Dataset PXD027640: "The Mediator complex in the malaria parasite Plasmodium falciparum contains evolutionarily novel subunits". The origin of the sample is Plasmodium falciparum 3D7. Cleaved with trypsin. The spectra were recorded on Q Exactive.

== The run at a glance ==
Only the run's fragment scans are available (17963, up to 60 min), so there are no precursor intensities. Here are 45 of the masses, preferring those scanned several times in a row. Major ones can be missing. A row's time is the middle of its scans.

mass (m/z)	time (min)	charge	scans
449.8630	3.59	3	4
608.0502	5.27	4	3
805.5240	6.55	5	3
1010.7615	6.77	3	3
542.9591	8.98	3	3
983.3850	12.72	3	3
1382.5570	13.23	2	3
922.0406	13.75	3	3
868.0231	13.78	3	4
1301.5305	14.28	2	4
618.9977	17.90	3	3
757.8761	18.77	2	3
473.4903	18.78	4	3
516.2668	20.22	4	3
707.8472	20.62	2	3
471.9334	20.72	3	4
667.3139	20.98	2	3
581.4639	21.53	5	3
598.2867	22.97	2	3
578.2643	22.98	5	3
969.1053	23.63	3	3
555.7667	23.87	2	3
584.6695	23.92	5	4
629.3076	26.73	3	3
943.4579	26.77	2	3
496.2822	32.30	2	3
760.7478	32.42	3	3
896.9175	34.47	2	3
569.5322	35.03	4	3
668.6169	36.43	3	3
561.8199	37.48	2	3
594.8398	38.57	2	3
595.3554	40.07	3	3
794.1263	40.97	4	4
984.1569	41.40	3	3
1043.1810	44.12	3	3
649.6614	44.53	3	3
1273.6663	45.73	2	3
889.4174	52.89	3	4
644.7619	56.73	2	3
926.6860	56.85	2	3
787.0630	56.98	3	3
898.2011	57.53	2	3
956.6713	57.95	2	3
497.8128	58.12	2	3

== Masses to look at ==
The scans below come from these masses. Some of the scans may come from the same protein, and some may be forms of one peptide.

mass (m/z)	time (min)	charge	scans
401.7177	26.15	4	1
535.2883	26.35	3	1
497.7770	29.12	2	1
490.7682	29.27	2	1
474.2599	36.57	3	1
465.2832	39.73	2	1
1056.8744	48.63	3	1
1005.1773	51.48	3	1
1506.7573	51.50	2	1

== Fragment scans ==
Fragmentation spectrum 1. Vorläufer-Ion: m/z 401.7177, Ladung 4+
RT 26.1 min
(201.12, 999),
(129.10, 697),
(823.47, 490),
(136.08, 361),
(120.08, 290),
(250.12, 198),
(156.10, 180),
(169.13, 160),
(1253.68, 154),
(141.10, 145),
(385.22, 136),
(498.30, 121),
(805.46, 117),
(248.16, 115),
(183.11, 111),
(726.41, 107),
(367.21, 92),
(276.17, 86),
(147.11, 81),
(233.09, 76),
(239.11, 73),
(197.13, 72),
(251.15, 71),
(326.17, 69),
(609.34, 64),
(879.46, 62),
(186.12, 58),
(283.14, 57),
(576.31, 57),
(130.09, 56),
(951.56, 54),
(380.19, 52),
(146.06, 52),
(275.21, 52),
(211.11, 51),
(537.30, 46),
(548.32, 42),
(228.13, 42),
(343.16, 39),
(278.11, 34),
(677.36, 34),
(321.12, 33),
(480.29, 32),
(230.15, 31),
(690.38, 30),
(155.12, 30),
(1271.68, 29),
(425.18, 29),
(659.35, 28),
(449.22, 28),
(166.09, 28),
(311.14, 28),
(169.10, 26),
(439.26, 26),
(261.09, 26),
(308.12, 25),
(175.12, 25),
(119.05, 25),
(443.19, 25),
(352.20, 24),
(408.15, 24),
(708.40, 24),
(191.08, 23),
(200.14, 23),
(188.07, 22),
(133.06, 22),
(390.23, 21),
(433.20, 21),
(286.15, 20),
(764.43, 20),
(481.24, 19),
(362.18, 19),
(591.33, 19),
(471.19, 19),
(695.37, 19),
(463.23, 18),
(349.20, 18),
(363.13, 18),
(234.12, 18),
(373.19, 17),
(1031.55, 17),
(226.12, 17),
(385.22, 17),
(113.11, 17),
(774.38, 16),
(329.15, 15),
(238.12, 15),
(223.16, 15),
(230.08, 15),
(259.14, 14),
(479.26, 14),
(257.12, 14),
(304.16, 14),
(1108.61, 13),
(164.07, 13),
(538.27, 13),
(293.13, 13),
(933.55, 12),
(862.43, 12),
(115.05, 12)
What each peak is: a2 = 201.12, y1-18 = 129.10, y7 = 823.47, immonium Y = 136.08, immonium F = 120.08, int NY-28 = 250.12, int PV-28 = 169.13, y3 = 385.22, y4 = 498.30, y7-18 = 805.46, y2 = 248.16, y6 = 726.41, y3-18 = 367.21, int FK = 276.17, y1 = 147.11, int HT = 239.11, int PV = 197.13, int LH = 251.15, int PVE = 326.17, y5-18 = 609.34, int YF-28 = 283.14, int PVELH = 576.31, y1-17 = 130.09, y8 = 951.56, int ELH = 380.19, b2-18 = 211.11, int IN = 228.13, b3 = 343.16, int NY = 278.11, int PVELHT = 677.36, y4-18 = 480.29, y2-18 = 230.15, int NYF = 425.18, int YF = 311.14, int PVEL = 439.26, int LHT = 352.20, y6-18 = 708.40, int IN-28 = 200.14, int ELHT = 481.24, int ELH-18 = 362.18, int LH-28 = 223.16, int VELH = 479.26, y8-18 = 933.55
Suggested sequence: DINYFKPVELHTK
Match confidence: 99%
Protein: Ribosome biogenesis protein TSR1, putative (PF3D7_1451900, Q8IKV7)

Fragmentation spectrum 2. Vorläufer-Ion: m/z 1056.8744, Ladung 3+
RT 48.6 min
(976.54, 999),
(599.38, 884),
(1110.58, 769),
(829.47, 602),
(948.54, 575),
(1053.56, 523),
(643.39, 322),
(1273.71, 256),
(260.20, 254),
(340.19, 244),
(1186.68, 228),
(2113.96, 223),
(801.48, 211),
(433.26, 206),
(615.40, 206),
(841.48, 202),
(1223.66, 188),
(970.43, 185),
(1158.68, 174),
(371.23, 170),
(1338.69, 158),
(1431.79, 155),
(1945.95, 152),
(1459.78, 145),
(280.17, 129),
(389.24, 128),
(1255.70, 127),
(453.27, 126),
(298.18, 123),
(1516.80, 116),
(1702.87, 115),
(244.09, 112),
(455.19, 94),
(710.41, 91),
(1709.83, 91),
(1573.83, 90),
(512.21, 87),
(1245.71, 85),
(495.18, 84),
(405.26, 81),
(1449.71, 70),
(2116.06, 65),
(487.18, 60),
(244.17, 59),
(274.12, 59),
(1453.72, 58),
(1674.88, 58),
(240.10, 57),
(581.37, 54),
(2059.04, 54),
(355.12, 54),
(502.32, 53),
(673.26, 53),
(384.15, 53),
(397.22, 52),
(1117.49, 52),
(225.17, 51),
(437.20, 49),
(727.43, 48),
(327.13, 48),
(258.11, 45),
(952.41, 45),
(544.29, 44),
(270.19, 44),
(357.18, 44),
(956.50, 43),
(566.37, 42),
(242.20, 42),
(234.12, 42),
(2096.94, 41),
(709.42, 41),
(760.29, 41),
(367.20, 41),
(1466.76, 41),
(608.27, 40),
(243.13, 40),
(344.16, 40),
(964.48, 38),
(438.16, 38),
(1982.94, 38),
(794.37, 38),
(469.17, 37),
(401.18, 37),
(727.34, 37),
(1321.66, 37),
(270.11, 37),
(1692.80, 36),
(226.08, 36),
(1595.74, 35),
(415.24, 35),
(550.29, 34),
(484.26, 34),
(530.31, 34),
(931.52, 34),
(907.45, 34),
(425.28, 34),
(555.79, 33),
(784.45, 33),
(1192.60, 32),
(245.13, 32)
What each peak is: b7 = 976.54, y5 = 599.38, y10 = 1110.58, b6 = 829.47, a7 = 948.54, y9 = 1053.56, b5 = 643.39, b10 = 1273.71, y2 = 260.20, int PLE = 340.19, b9 = 1186.68, a6 = 801.48, b3 = 433.26, a5 = 615.40, y7 = 841.48, y11 = 1223.66, a9 = 1158.68, y3-18 = 371.23, y12 = 1338.69, a11 = 1431.79, b16 = 1945.95, b11 = 1459.78, int PLS-18 = 280.17, y3 = 389.24, b10-18 = 1255.70, int PLEL = 453.27, int PLS = 298.18, b12 = 1516.80, b14 = 1702.87, int QD = 244.09, int PDNQ = 455.19, y6-17 = 710.41, y16 = 1709.83, b13 = 1573.83, a10 = 1245.71, a3 = 405.26, y13-17 = 1449.71, b18 = 2116.06, int SW = 274.12, a14 = 1674.88, int EQ-18 = 240.10, y5-18 = 581.37, b17 = 2059.04, y4 = 502.32, int GPDN = 384.15, int PIW = 397.22, y6 = 727.43, int PDN = 327.13, int EQ = 258.11, int PIWF = 544.29, b2 = 270.19, int QDL = 357.18, y8 = 956.50, a2 = 242.20, y6-18 = 709.42, y13 = 1466.76, int LE = 243.13, b16-18^2+ = 964.48, y18 = 1982.94, y12-17 = 1321.66, int GPD = 270.11, y16-17 = 1692.80, b6^2+ = 415.24, int PLSW = 484.26, b4 = 530.31, y10^2+ = 555.79, int FP = 245.13
Suggested sequence: RIYPIWFPLSWGGEQDLGPDNQPLELK
Match confidence: 99%
Protein: Ribosome biogenesis protein TSR1, putative (PF3D7_1451900, Q8IKV7)

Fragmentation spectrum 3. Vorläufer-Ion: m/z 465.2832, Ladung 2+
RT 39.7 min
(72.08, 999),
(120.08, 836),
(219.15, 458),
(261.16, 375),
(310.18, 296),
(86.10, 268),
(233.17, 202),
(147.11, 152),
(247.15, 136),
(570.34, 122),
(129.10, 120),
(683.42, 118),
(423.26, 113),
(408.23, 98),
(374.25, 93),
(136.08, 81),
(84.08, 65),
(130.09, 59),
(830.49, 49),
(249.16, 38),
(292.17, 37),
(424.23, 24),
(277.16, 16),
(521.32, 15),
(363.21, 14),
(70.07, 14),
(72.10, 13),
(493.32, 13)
What each peak is: immonium V = 72.08, immonium F = 120.08, a2 = 219.15, int FI = 261.16, y2 = 310.18, immonium L/I = 86.10, int FI-28 = 233.17, y1 = 147.11, b2 = 247.15, y4 = 570.34, y1-18 = 129.10, y5 = 683.42, y3 = 423.26, int FIF = 408.23, int IFL = 374.25, immonium Y = 136.08, immonium K-17 = 84.08, y1-17 = 130.09, y6 = 830.49, y2-18 = 292.17, int FLY = 424.23, y4-17^2+ = 277.16, int FIFL = 521.32
Suggested sequence: VFIFLYK
Match confidence: 90%
Protein: Ribosome biogenesis protein TSR1, putative (PF3D7_1451900, Q8IKV7)

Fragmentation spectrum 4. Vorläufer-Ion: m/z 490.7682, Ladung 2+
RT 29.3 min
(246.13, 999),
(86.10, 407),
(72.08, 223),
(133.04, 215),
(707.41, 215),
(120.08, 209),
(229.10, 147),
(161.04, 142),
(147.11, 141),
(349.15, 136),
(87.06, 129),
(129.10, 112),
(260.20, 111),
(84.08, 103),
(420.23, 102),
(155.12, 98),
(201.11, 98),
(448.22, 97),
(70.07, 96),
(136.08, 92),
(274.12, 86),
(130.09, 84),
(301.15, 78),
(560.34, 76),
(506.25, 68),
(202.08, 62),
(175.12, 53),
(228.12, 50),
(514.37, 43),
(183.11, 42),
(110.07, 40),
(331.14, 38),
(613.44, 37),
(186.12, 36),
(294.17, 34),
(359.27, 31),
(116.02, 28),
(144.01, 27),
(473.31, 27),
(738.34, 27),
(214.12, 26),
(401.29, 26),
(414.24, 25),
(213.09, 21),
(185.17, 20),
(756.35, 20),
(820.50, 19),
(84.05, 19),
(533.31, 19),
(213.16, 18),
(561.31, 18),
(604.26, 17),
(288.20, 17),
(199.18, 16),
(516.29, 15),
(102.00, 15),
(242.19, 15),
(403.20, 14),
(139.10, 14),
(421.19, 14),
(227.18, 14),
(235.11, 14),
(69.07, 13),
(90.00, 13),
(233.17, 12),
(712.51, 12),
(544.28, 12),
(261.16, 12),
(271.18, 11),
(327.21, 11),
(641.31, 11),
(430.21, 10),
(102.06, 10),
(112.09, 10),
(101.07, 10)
What each peak is: a2 = 246.13, immonium L/I = 86.10, immonium V = 72.08, a1 = 133.04, y6 = 707.41, immonium F = 120.08, y1 = 147.11, int FSN = 349.15, immonium N = 87.06, y1-18 = 129.10, y2 = 260.20, immonium K-17 = 84.08, int FSNV = 448.22, b2 = 274.12, y1-17 = 130.09, int SNV = 301.15, y5 = 560.34, int SN = 202.08, int FSN-18 = 331.14, int NV-28 = 186.12, y3 = 359.27, y4 = 473.31, int NV = 214.12, int SNVL = 414.24, int VL-28 = 185.17, y7 = 820.50, int VL = 213.16, b5-18 = 604.26, y2-18 = 242.19, b3 = 421.19, int FS = 235.11, int IF-28 = 233.17, int IF = 261.16, int NVL = 327.21
Suggested sequence: C[Carbamidomethyl]IFSNVLK
Match confidence: 90%
Protein: Ribosome biogenesis protein TSR1, putative (PF3D7_1451900, Q8IKV7)

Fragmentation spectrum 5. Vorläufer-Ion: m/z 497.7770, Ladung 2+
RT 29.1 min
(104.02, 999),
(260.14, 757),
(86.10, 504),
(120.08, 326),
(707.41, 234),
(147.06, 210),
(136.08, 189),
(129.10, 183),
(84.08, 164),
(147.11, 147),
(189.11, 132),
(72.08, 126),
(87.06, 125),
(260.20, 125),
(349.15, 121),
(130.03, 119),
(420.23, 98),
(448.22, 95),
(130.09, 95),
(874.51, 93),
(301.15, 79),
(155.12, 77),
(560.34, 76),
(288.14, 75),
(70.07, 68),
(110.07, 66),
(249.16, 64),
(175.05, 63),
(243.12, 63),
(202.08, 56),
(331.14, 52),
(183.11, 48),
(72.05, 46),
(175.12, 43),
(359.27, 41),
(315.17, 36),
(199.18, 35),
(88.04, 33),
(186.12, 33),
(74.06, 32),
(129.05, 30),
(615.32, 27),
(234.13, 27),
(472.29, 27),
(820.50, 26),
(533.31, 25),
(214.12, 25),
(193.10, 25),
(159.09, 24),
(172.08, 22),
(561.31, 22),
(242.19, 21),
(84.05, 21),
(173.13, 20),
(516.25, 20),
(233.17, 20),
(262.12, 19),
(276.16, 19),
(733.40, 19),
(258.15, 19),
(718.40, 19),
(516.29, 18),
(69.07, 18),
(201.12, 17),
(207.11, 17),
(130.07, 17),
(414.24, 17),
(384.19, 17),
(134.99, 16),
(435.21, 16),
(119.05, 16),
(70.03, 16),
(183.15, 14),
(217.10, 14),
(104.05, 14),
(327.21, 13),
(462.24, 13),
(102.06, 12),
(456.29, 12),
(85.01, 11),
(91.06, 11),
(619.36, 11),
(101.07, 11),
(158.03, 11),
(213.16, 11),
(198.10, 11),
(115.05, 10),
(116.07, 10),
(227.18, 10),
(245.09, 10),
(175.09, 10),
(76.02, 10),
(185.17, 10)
Relative to scan 4, this peptide measures about 14.02 Da heavier. The peaks in common include that scan's y1, y2, y3, y5, y6 and y7. Shifted by that mass: that scan's b2 to 288.14, b3 to 435.21.
What each peak is: a2 = 260.14, immonium L/I = 86.10, immonium F = 120.08, y6 = 707.41, a1 = 147.06, y1-18 = 129.10, immonium K-17 = 84.08, y1 = 147.11, immonium V = 72.08, immonium N = 87.06, y2 = 260.20, int FSN = 349.15, int FSNV = 448.22, y1-17 = 130.09, int SNV = 301.15, y5 = 560.34, b2 = 288.14, int SN = 202.08, int FSN-18 = 331.14, y3 = 359.27, int NV-28 = 186.12, y7 = 820.50, int NV = 214.12, y2-18 = 242.19, int SNVL = 414.24, b3 = 435.21, int NVL = 327.21, int IFSN = 462.24, y4-17 = 456.29, int VL = 213.16, int VL-28 = 185.17
Suggested sequence: C[Propionamide]IFSNVLK
Match confidence: 90%
Protein: Ribosome biogenesis protein TSR1, putative (PF3D7_1451900, Q8IKV7)

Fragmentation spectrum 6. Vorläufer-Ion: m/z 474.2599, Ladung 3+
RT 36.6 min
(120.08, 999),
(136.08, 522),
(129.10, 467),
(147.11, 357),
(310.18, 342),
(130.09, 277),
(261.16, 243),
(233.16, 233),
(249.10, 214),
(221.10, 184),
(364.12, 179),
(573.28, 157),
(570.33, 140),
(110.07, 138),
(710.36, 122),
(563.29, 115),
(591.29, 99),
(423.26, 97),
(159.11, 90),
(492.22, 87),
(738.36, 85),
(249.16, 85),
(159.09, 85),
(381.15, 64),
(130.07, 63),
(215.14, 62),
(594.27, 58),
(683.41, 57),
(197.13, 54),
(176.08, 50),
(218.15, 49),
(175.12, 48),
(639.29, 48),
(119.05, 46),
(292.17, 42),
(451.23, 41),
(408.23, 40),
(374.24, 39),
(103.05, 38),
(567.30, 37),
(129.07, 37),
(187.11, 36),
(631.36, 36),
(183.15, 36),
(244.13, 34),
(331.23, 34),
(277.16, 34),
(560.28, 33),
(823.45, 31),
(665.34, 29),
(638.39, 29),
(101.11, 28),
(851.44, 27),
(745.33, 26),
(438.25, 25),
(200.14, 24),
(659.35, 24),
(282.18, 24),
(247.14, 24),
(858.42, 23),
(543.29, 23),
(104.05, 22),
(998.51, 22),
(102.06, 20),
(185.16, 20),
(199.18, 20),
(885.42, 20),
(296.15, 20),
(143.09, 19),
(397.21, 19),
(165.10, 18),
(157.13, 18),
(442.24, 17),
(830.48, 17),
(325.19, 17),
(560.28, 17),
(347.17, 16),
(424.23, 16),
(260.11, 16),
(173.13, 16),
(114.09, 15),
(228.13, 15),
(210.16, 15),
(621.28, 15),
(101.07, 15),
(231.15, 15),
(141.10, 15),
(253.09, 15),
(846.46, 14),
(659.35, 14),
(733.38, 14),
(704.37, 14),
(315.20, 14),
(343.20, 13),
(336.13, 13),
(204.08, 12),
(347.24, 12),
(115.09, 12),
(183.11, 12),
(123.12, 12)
Relative to scan 3, the neutral mass is about 491.21 Da heavier. Recurring here: scan 3's y1, y2, y3, y4, y5 and y6. Moved by the same mass: scan 3's b2 to 738.36 (b6 here).
What each peak is: immonium F = 120.08, immonium Y = 136.08, y1-18 = 129.10, y1 = 147.11, y2 = 310.18, y1-17 = 130.09, int FI = 261.16, int FI-28 = 233.16, b2 = 249.10, a2 = 221.10, b3 = 364.12, b5-18 = 573.28, y4 = 570.33, immonium H = 110.07, a6 = 710.36, a5 = 563.29, b5 = 591.29, y3 = 423.26, b4 = 492.22, b6 = 738.36, y5 = 683.41, y2-18 = 292.17, int FIF = 408.23, int IFL = 374.24, int DK = 244.13, y4-17^2+ = 277.16, a7 = 823.45, immonium K = 101.11, b7 = 851.44, int VF = 247.14, b8 = 998.51, b5^2+ = 296.15, y6 = 830.48, int FLY = 424.23, immonium Q = 101.07, int HD = 253.09, int DKV = 343.20, a3 = 336.13
Suggested sequence: [Gln->pyro-Glu]-QHDKVFIFLYK
Match confidence: 99%
Protein: Ribosome biogenesis protein TSR1, putative (PF3D7_1451900, Q8IKV7)

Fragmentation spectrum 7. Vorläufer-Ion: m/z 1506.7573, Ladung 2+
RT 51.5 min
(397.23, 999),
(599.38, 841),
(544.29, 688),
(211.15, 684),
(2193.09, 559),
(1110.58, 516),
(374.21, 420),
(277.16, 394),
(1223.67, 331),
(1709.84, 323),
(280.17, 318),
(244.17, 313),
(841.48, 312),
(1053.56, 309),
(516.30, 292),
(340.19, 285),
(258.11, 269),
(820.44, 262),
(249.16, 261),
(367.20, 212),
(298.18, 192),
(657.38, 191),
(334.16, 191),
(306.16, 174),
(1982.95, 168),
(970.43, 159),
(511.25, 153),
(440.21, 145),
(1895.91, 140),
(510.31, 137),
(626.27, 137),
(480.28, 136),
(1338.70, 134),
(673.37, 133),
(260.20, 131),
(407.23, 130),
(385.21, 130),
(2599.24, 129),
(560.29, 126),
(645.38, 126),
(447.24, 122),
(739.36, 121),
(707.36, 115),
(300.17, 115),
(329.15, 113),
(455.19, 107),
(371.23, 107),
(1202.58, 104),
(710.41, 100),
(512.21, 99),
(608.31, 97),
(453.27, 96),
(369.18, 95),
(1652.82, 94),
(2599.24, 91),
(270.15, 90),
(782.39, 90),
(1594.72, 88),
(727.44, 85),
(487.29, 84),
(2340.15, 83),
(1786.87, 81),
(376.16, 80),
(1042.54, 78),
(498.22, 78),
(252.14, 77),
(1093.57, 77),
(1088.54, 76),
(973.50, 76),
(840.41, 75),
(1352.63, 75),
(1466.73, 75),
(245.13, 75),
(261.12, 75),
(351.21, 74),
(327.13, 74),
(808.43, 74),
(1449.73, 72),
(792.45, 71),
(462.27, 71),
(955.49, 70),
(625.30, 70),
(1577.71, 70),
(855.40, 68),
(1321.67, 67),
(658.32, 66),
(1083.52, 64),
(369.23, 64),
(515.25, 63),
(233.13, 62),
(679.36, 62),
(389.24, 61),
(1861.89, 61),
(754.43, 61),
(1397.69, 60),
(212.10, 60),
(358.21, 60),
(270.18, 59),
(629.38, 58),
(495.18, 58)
Compared with scan 2, the neutral mass is about 156.10 Da lighter. The peaks in common include scan 2's y6, y7, y9, y10, y11, y12, y16 and y18. Shifted by that mass: that scan's b3 to 277.16 (b2 here), b4 to 374.21 (b3 here), b5 to 487.29 (b4 here), b6 to 673.37 (b5 here), b7 to 820.44 (b6 here).
What each peak is: int PIW = 397.23, y5 = 599.38, int PIWF = 544.29, y20 = 2193.09, y10 = 1110.58, b3 = 374.21, b2 = 277.16, y11 = 1223.67, y16 = 1709.84, int PLS-18 = 280.17, y7 = 841.48, y9 = 1053.56, int PLE = 340.19, b6 = 820.44, a2 = 249.16, int PLS = 298.18, y18 = 1982.95, y17 = 1895.91, y12 = 1338.70, b5 = 673.37, y2 = 260.20, int YPIW = 560.29, a5 = 645.38, int IWF = 447.24, int PDNQ = 455.19, y3-18 = 371.23, y6-17 = 710.41, int PLEL = 453.27, y15 = 1652.82, y6 = 727.44, b4 = 487.29, y21 = 2340.15, y10-17 = 1093.57, y20-17^2+ = 1088.54, int PDN = 327.13, y13-17 = 1449.73, a6 = 792.45, y12-17 = 1321.67, y3 = 389.24, int PIWFPL = 754.43, int FPL = 358.21
Suggested sequence: IYPIWFPLSWGGEQDLGPDNQPLELK
Match confidence: 99%
Protein: Ribosome biogenesis protein TSR1, putative (PF3D7_1451900, Q8IKV7)

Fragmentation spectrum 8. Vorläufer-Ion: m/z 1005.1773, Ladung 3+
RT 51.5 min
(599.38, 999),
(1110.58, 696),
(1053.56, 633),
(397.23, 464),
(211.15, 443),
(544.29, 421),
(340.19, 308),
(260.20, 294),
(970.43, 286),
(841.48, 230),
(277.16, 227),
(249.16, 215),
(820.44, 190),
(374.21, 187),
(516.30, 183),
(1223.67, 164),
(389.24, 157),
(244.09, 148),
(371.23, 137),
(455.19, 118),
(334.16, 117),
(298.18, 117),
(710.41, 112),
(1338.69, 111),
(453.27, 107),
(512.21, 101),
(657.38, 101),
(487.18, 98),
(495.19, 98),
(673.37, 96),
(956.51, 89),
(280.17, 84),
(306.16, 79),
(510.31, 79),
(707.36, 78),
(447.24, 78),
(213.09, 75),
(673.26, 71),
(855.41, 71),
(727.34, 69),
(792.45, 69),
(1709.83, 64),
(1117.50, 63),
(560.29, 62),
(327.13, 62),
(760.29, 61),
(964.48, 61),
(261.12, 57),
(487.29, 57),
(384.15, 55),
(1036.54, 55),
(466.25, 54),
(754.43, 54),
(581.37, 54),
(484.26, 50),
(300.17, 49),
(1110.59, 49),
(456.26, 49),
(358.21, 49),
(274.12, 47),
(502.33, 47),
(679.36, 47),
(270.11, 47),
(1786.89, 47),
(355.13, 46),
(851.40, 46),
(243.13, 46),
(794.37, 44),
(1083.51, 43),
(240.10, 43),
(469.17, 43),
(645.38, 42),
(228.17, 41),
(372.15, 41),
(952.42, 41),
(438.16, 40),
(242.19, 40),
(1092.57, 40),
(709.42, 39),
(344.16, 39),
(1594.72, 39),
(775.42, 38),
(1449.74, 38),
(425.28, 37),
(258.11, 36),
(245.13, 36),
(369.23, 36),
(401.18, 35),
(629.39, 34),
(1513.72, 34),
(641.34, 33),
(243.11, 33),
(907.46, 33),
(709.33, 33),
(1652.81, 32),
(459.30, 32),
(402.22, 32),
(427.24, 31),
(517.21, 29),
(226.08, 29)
What each peak is: y5 = 599.38, y10 = 1110.58, y9 = 1053.56, int PIW = 397.23, int PI = 211.15, int PIWF = 544.29, int PLE = 340.19, y2 = 260.20, y7 = 841.48, b2 = 277.16, a2 = 249.16, b6 = 820.44, b3 = 374.21, y11 = 1223.67, y3 = 389.24, int QD = 244.09, y3-18 = 371.23, int PDNQ = 455.19, int WF = 334.16, int PLS = 298.18, y6-17 = 710.41, y12 = 1338.69, int PLEL = 453.27, b5 = 673.37, y8 = 956.51, int PLS-18 = 280.17, int WF-28 = 306.16, int IWF = 447.24, int PD = 213.09, a6 = 792.45, y16 = 1709.83, int YPIW = 560.29, int PDN = 327.13, int YP = 261.12, b4 = 487.29, int GPDN = 384.15, y9-17 = 1036.54, int PIWFPL = 754.43, y5-18 = 581.37, int PLSW = 484.26, int IW = 300.17, int FPL = 358.21, int SW = 274.12, y4 = 502.33, int GPD = 270.11, int LE = 243.13, int EQ-18 = 240.10, a5 = 645.38, int GGEQ = 372.15, y2-18 = 242.19, y10-18 = 1092.57, y6-18 = 709.42, y13-17 = 1449.74, int EQ = 258.11, int FP = 245.13, int PIWFP = 641.34, int NQ = 243.11, y15 = 1652.81, a4 = 459.30
Suggested sequence: IYPIWFPLSWGGEQDLGPDNQPLELK via the M+1 peak
Match confidence: 99%
Protein: Ribosome biogenesis protein TSR1, putative (PF3D7_1451900, Q8IKV7)

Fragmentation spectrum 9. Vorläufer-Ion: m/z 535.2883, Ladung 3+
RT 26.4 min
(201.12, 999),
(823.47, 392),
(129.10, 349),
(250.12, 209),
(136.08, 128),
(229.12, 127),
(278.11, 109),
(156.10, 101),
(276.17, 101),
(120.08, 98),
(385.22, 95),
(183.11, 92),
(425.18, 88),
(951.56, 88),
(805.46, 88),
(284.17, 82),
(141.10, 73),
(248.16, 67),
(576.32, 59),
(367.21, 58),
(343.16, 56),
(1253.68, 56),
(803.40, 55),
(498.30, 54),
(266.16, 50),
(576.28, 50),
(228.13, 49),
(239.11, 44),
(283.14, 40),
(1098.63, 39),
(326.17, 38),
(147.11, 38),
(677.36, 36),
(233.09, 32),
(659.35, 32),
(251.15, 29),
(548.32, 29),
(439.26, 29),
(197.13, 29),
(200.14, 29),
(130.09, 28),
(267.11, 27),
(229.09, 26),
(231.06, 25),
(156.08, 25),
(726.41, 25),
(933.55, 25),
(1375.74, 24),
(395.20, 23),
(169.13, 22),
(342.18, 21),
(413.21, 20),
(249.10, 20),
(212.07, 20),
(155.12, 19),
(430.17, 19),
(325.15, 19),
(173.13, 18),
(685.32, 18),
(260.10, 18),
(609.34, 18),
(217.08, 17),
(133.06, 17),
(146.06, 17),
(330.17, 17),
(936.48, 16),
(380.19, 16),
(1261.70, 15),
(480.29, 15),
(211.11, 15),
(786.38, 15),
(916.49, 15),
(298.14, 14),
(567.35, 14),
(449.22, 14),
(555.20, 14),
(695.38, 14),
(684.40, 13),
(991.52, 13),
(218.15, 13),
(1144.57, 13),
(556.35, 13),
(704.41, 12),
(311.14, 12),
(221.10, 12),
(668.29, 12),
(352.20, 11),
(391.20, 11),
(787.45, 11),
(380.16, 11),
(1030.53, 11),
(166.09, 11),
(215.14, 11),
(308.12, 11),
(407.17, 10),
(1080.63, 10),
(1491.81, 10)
The same neutral mass as scan 1, at another charge and at about the same time. Recurring here: scan 1's b3, y1, y2, y3, y4, y6, y7 and y8.
What each peak is: a2 = 201.12, y7 = 823.47, y1-18 = 129.10, int NY-28 = 250.12, immonium Y = 136.08, b2 = 229.12, int NY = 278.11, int FK = 276.17, immonium F = 120.08, y3 = 385.22, int NYF = 425.18, y8 = 951.56, y7-18 = 805.46, y2 = 248.16, int PVELH = 576.32, y3-18 = 367.21, b3 = 343.16, y4 = 498.30, int IN = 228.13, int HT = 239.11, int YF-28 = 283.14, y9 = 1098.63, int PVE = 326.17, y1 = 147.11, int PVELHT = 677.36, int LH = 251.15, int PVEL = 439.26, int PV = 197.13, int IN-28 = 200.14, y1-17 = 130.09, y6 = 726.41, y8-18 = 933.55, y11 = 1375.74, int PV-28 = 169.13, b3-18 = 325.15, y5-18 = 609.34, int ELH = 380.19, y10 = 1261.70, y4-18 = 480.29, b2-18 = 211.11, int YF = 311.14, int HT-18 = 221.10, int LHT = 352.20, b6^2+ = 391.20, y9-18 = 1080.63
Suggested sequence: DINYFKPVELHTK
Match confidence: 99%
Protein: Ribosome biogenesis protein TSR1, putative (PF3D7_1451900, Q8IKV7)
Probable co-eluting peptide: IDDINNLNIYEHK [z=3] - y2 = 284.17, y3 = 413.21, y4 = 576.28, b6 = 685.32, y6 = 803.40, y7 = 916.49, y8 = 1030.53, y9 = 1144.57

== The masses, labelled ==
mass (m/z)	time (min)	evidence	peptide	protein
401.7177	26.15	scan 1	DINYFKPVELHTK	Ribosome biogenesis protein TSR1, putative (Q8IKV7)
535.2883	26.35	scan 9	DINYFKPVELHTK	Ribosome biogenesis protein TSR1, putative (Q8IKV7)
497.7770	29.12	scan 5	C[Propionamide]IFSNVLK	Ribosome biogenesis protein TSR1, putative (Q8IKV7)
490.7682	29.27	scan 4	C[Carbamidomethyl]IFSNVLK	Ribosome biogenesis protein TSR1, putative (Q8IKV7)
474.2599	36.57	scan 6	[Gln->pyro-Glu]-QHDKVFIFLYK	Ribosome biogenesis protein TSR1, putative (Q8IKV7)
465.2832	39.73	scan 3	VFIFLYK	Ribosome biogenesis protein TSR1, putative (Q8IKV7)
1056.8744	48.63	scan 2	RIYPIWFPLSWGGEQDLGPDNQPLELK	Ribosome biogenesis protein TSR1, putative (Q8IKV7)
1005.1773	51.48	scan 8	IYPIWFPLSWGGEQDLGPDNQPLELK via the M+1 peak	Ribosome biogenesis protein TSR1, putative (Q8IKV7)
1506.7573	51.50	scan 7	IYPIWFPLSWGGEQDLGPDNQPLELK	Ribosome biogenesis protein TSR1, putative (Q8IKV7)

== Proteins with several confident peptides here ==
- Scans 1, 2, 3, 4, 5, 6, 7, 8 and 9: 6 peptides of Ribosome biogenesis protein TSR1, putative (PF3D7_1451900, Q8IKV7). These scans cover residues 943-955 and 974-1019 of its 1029 residues.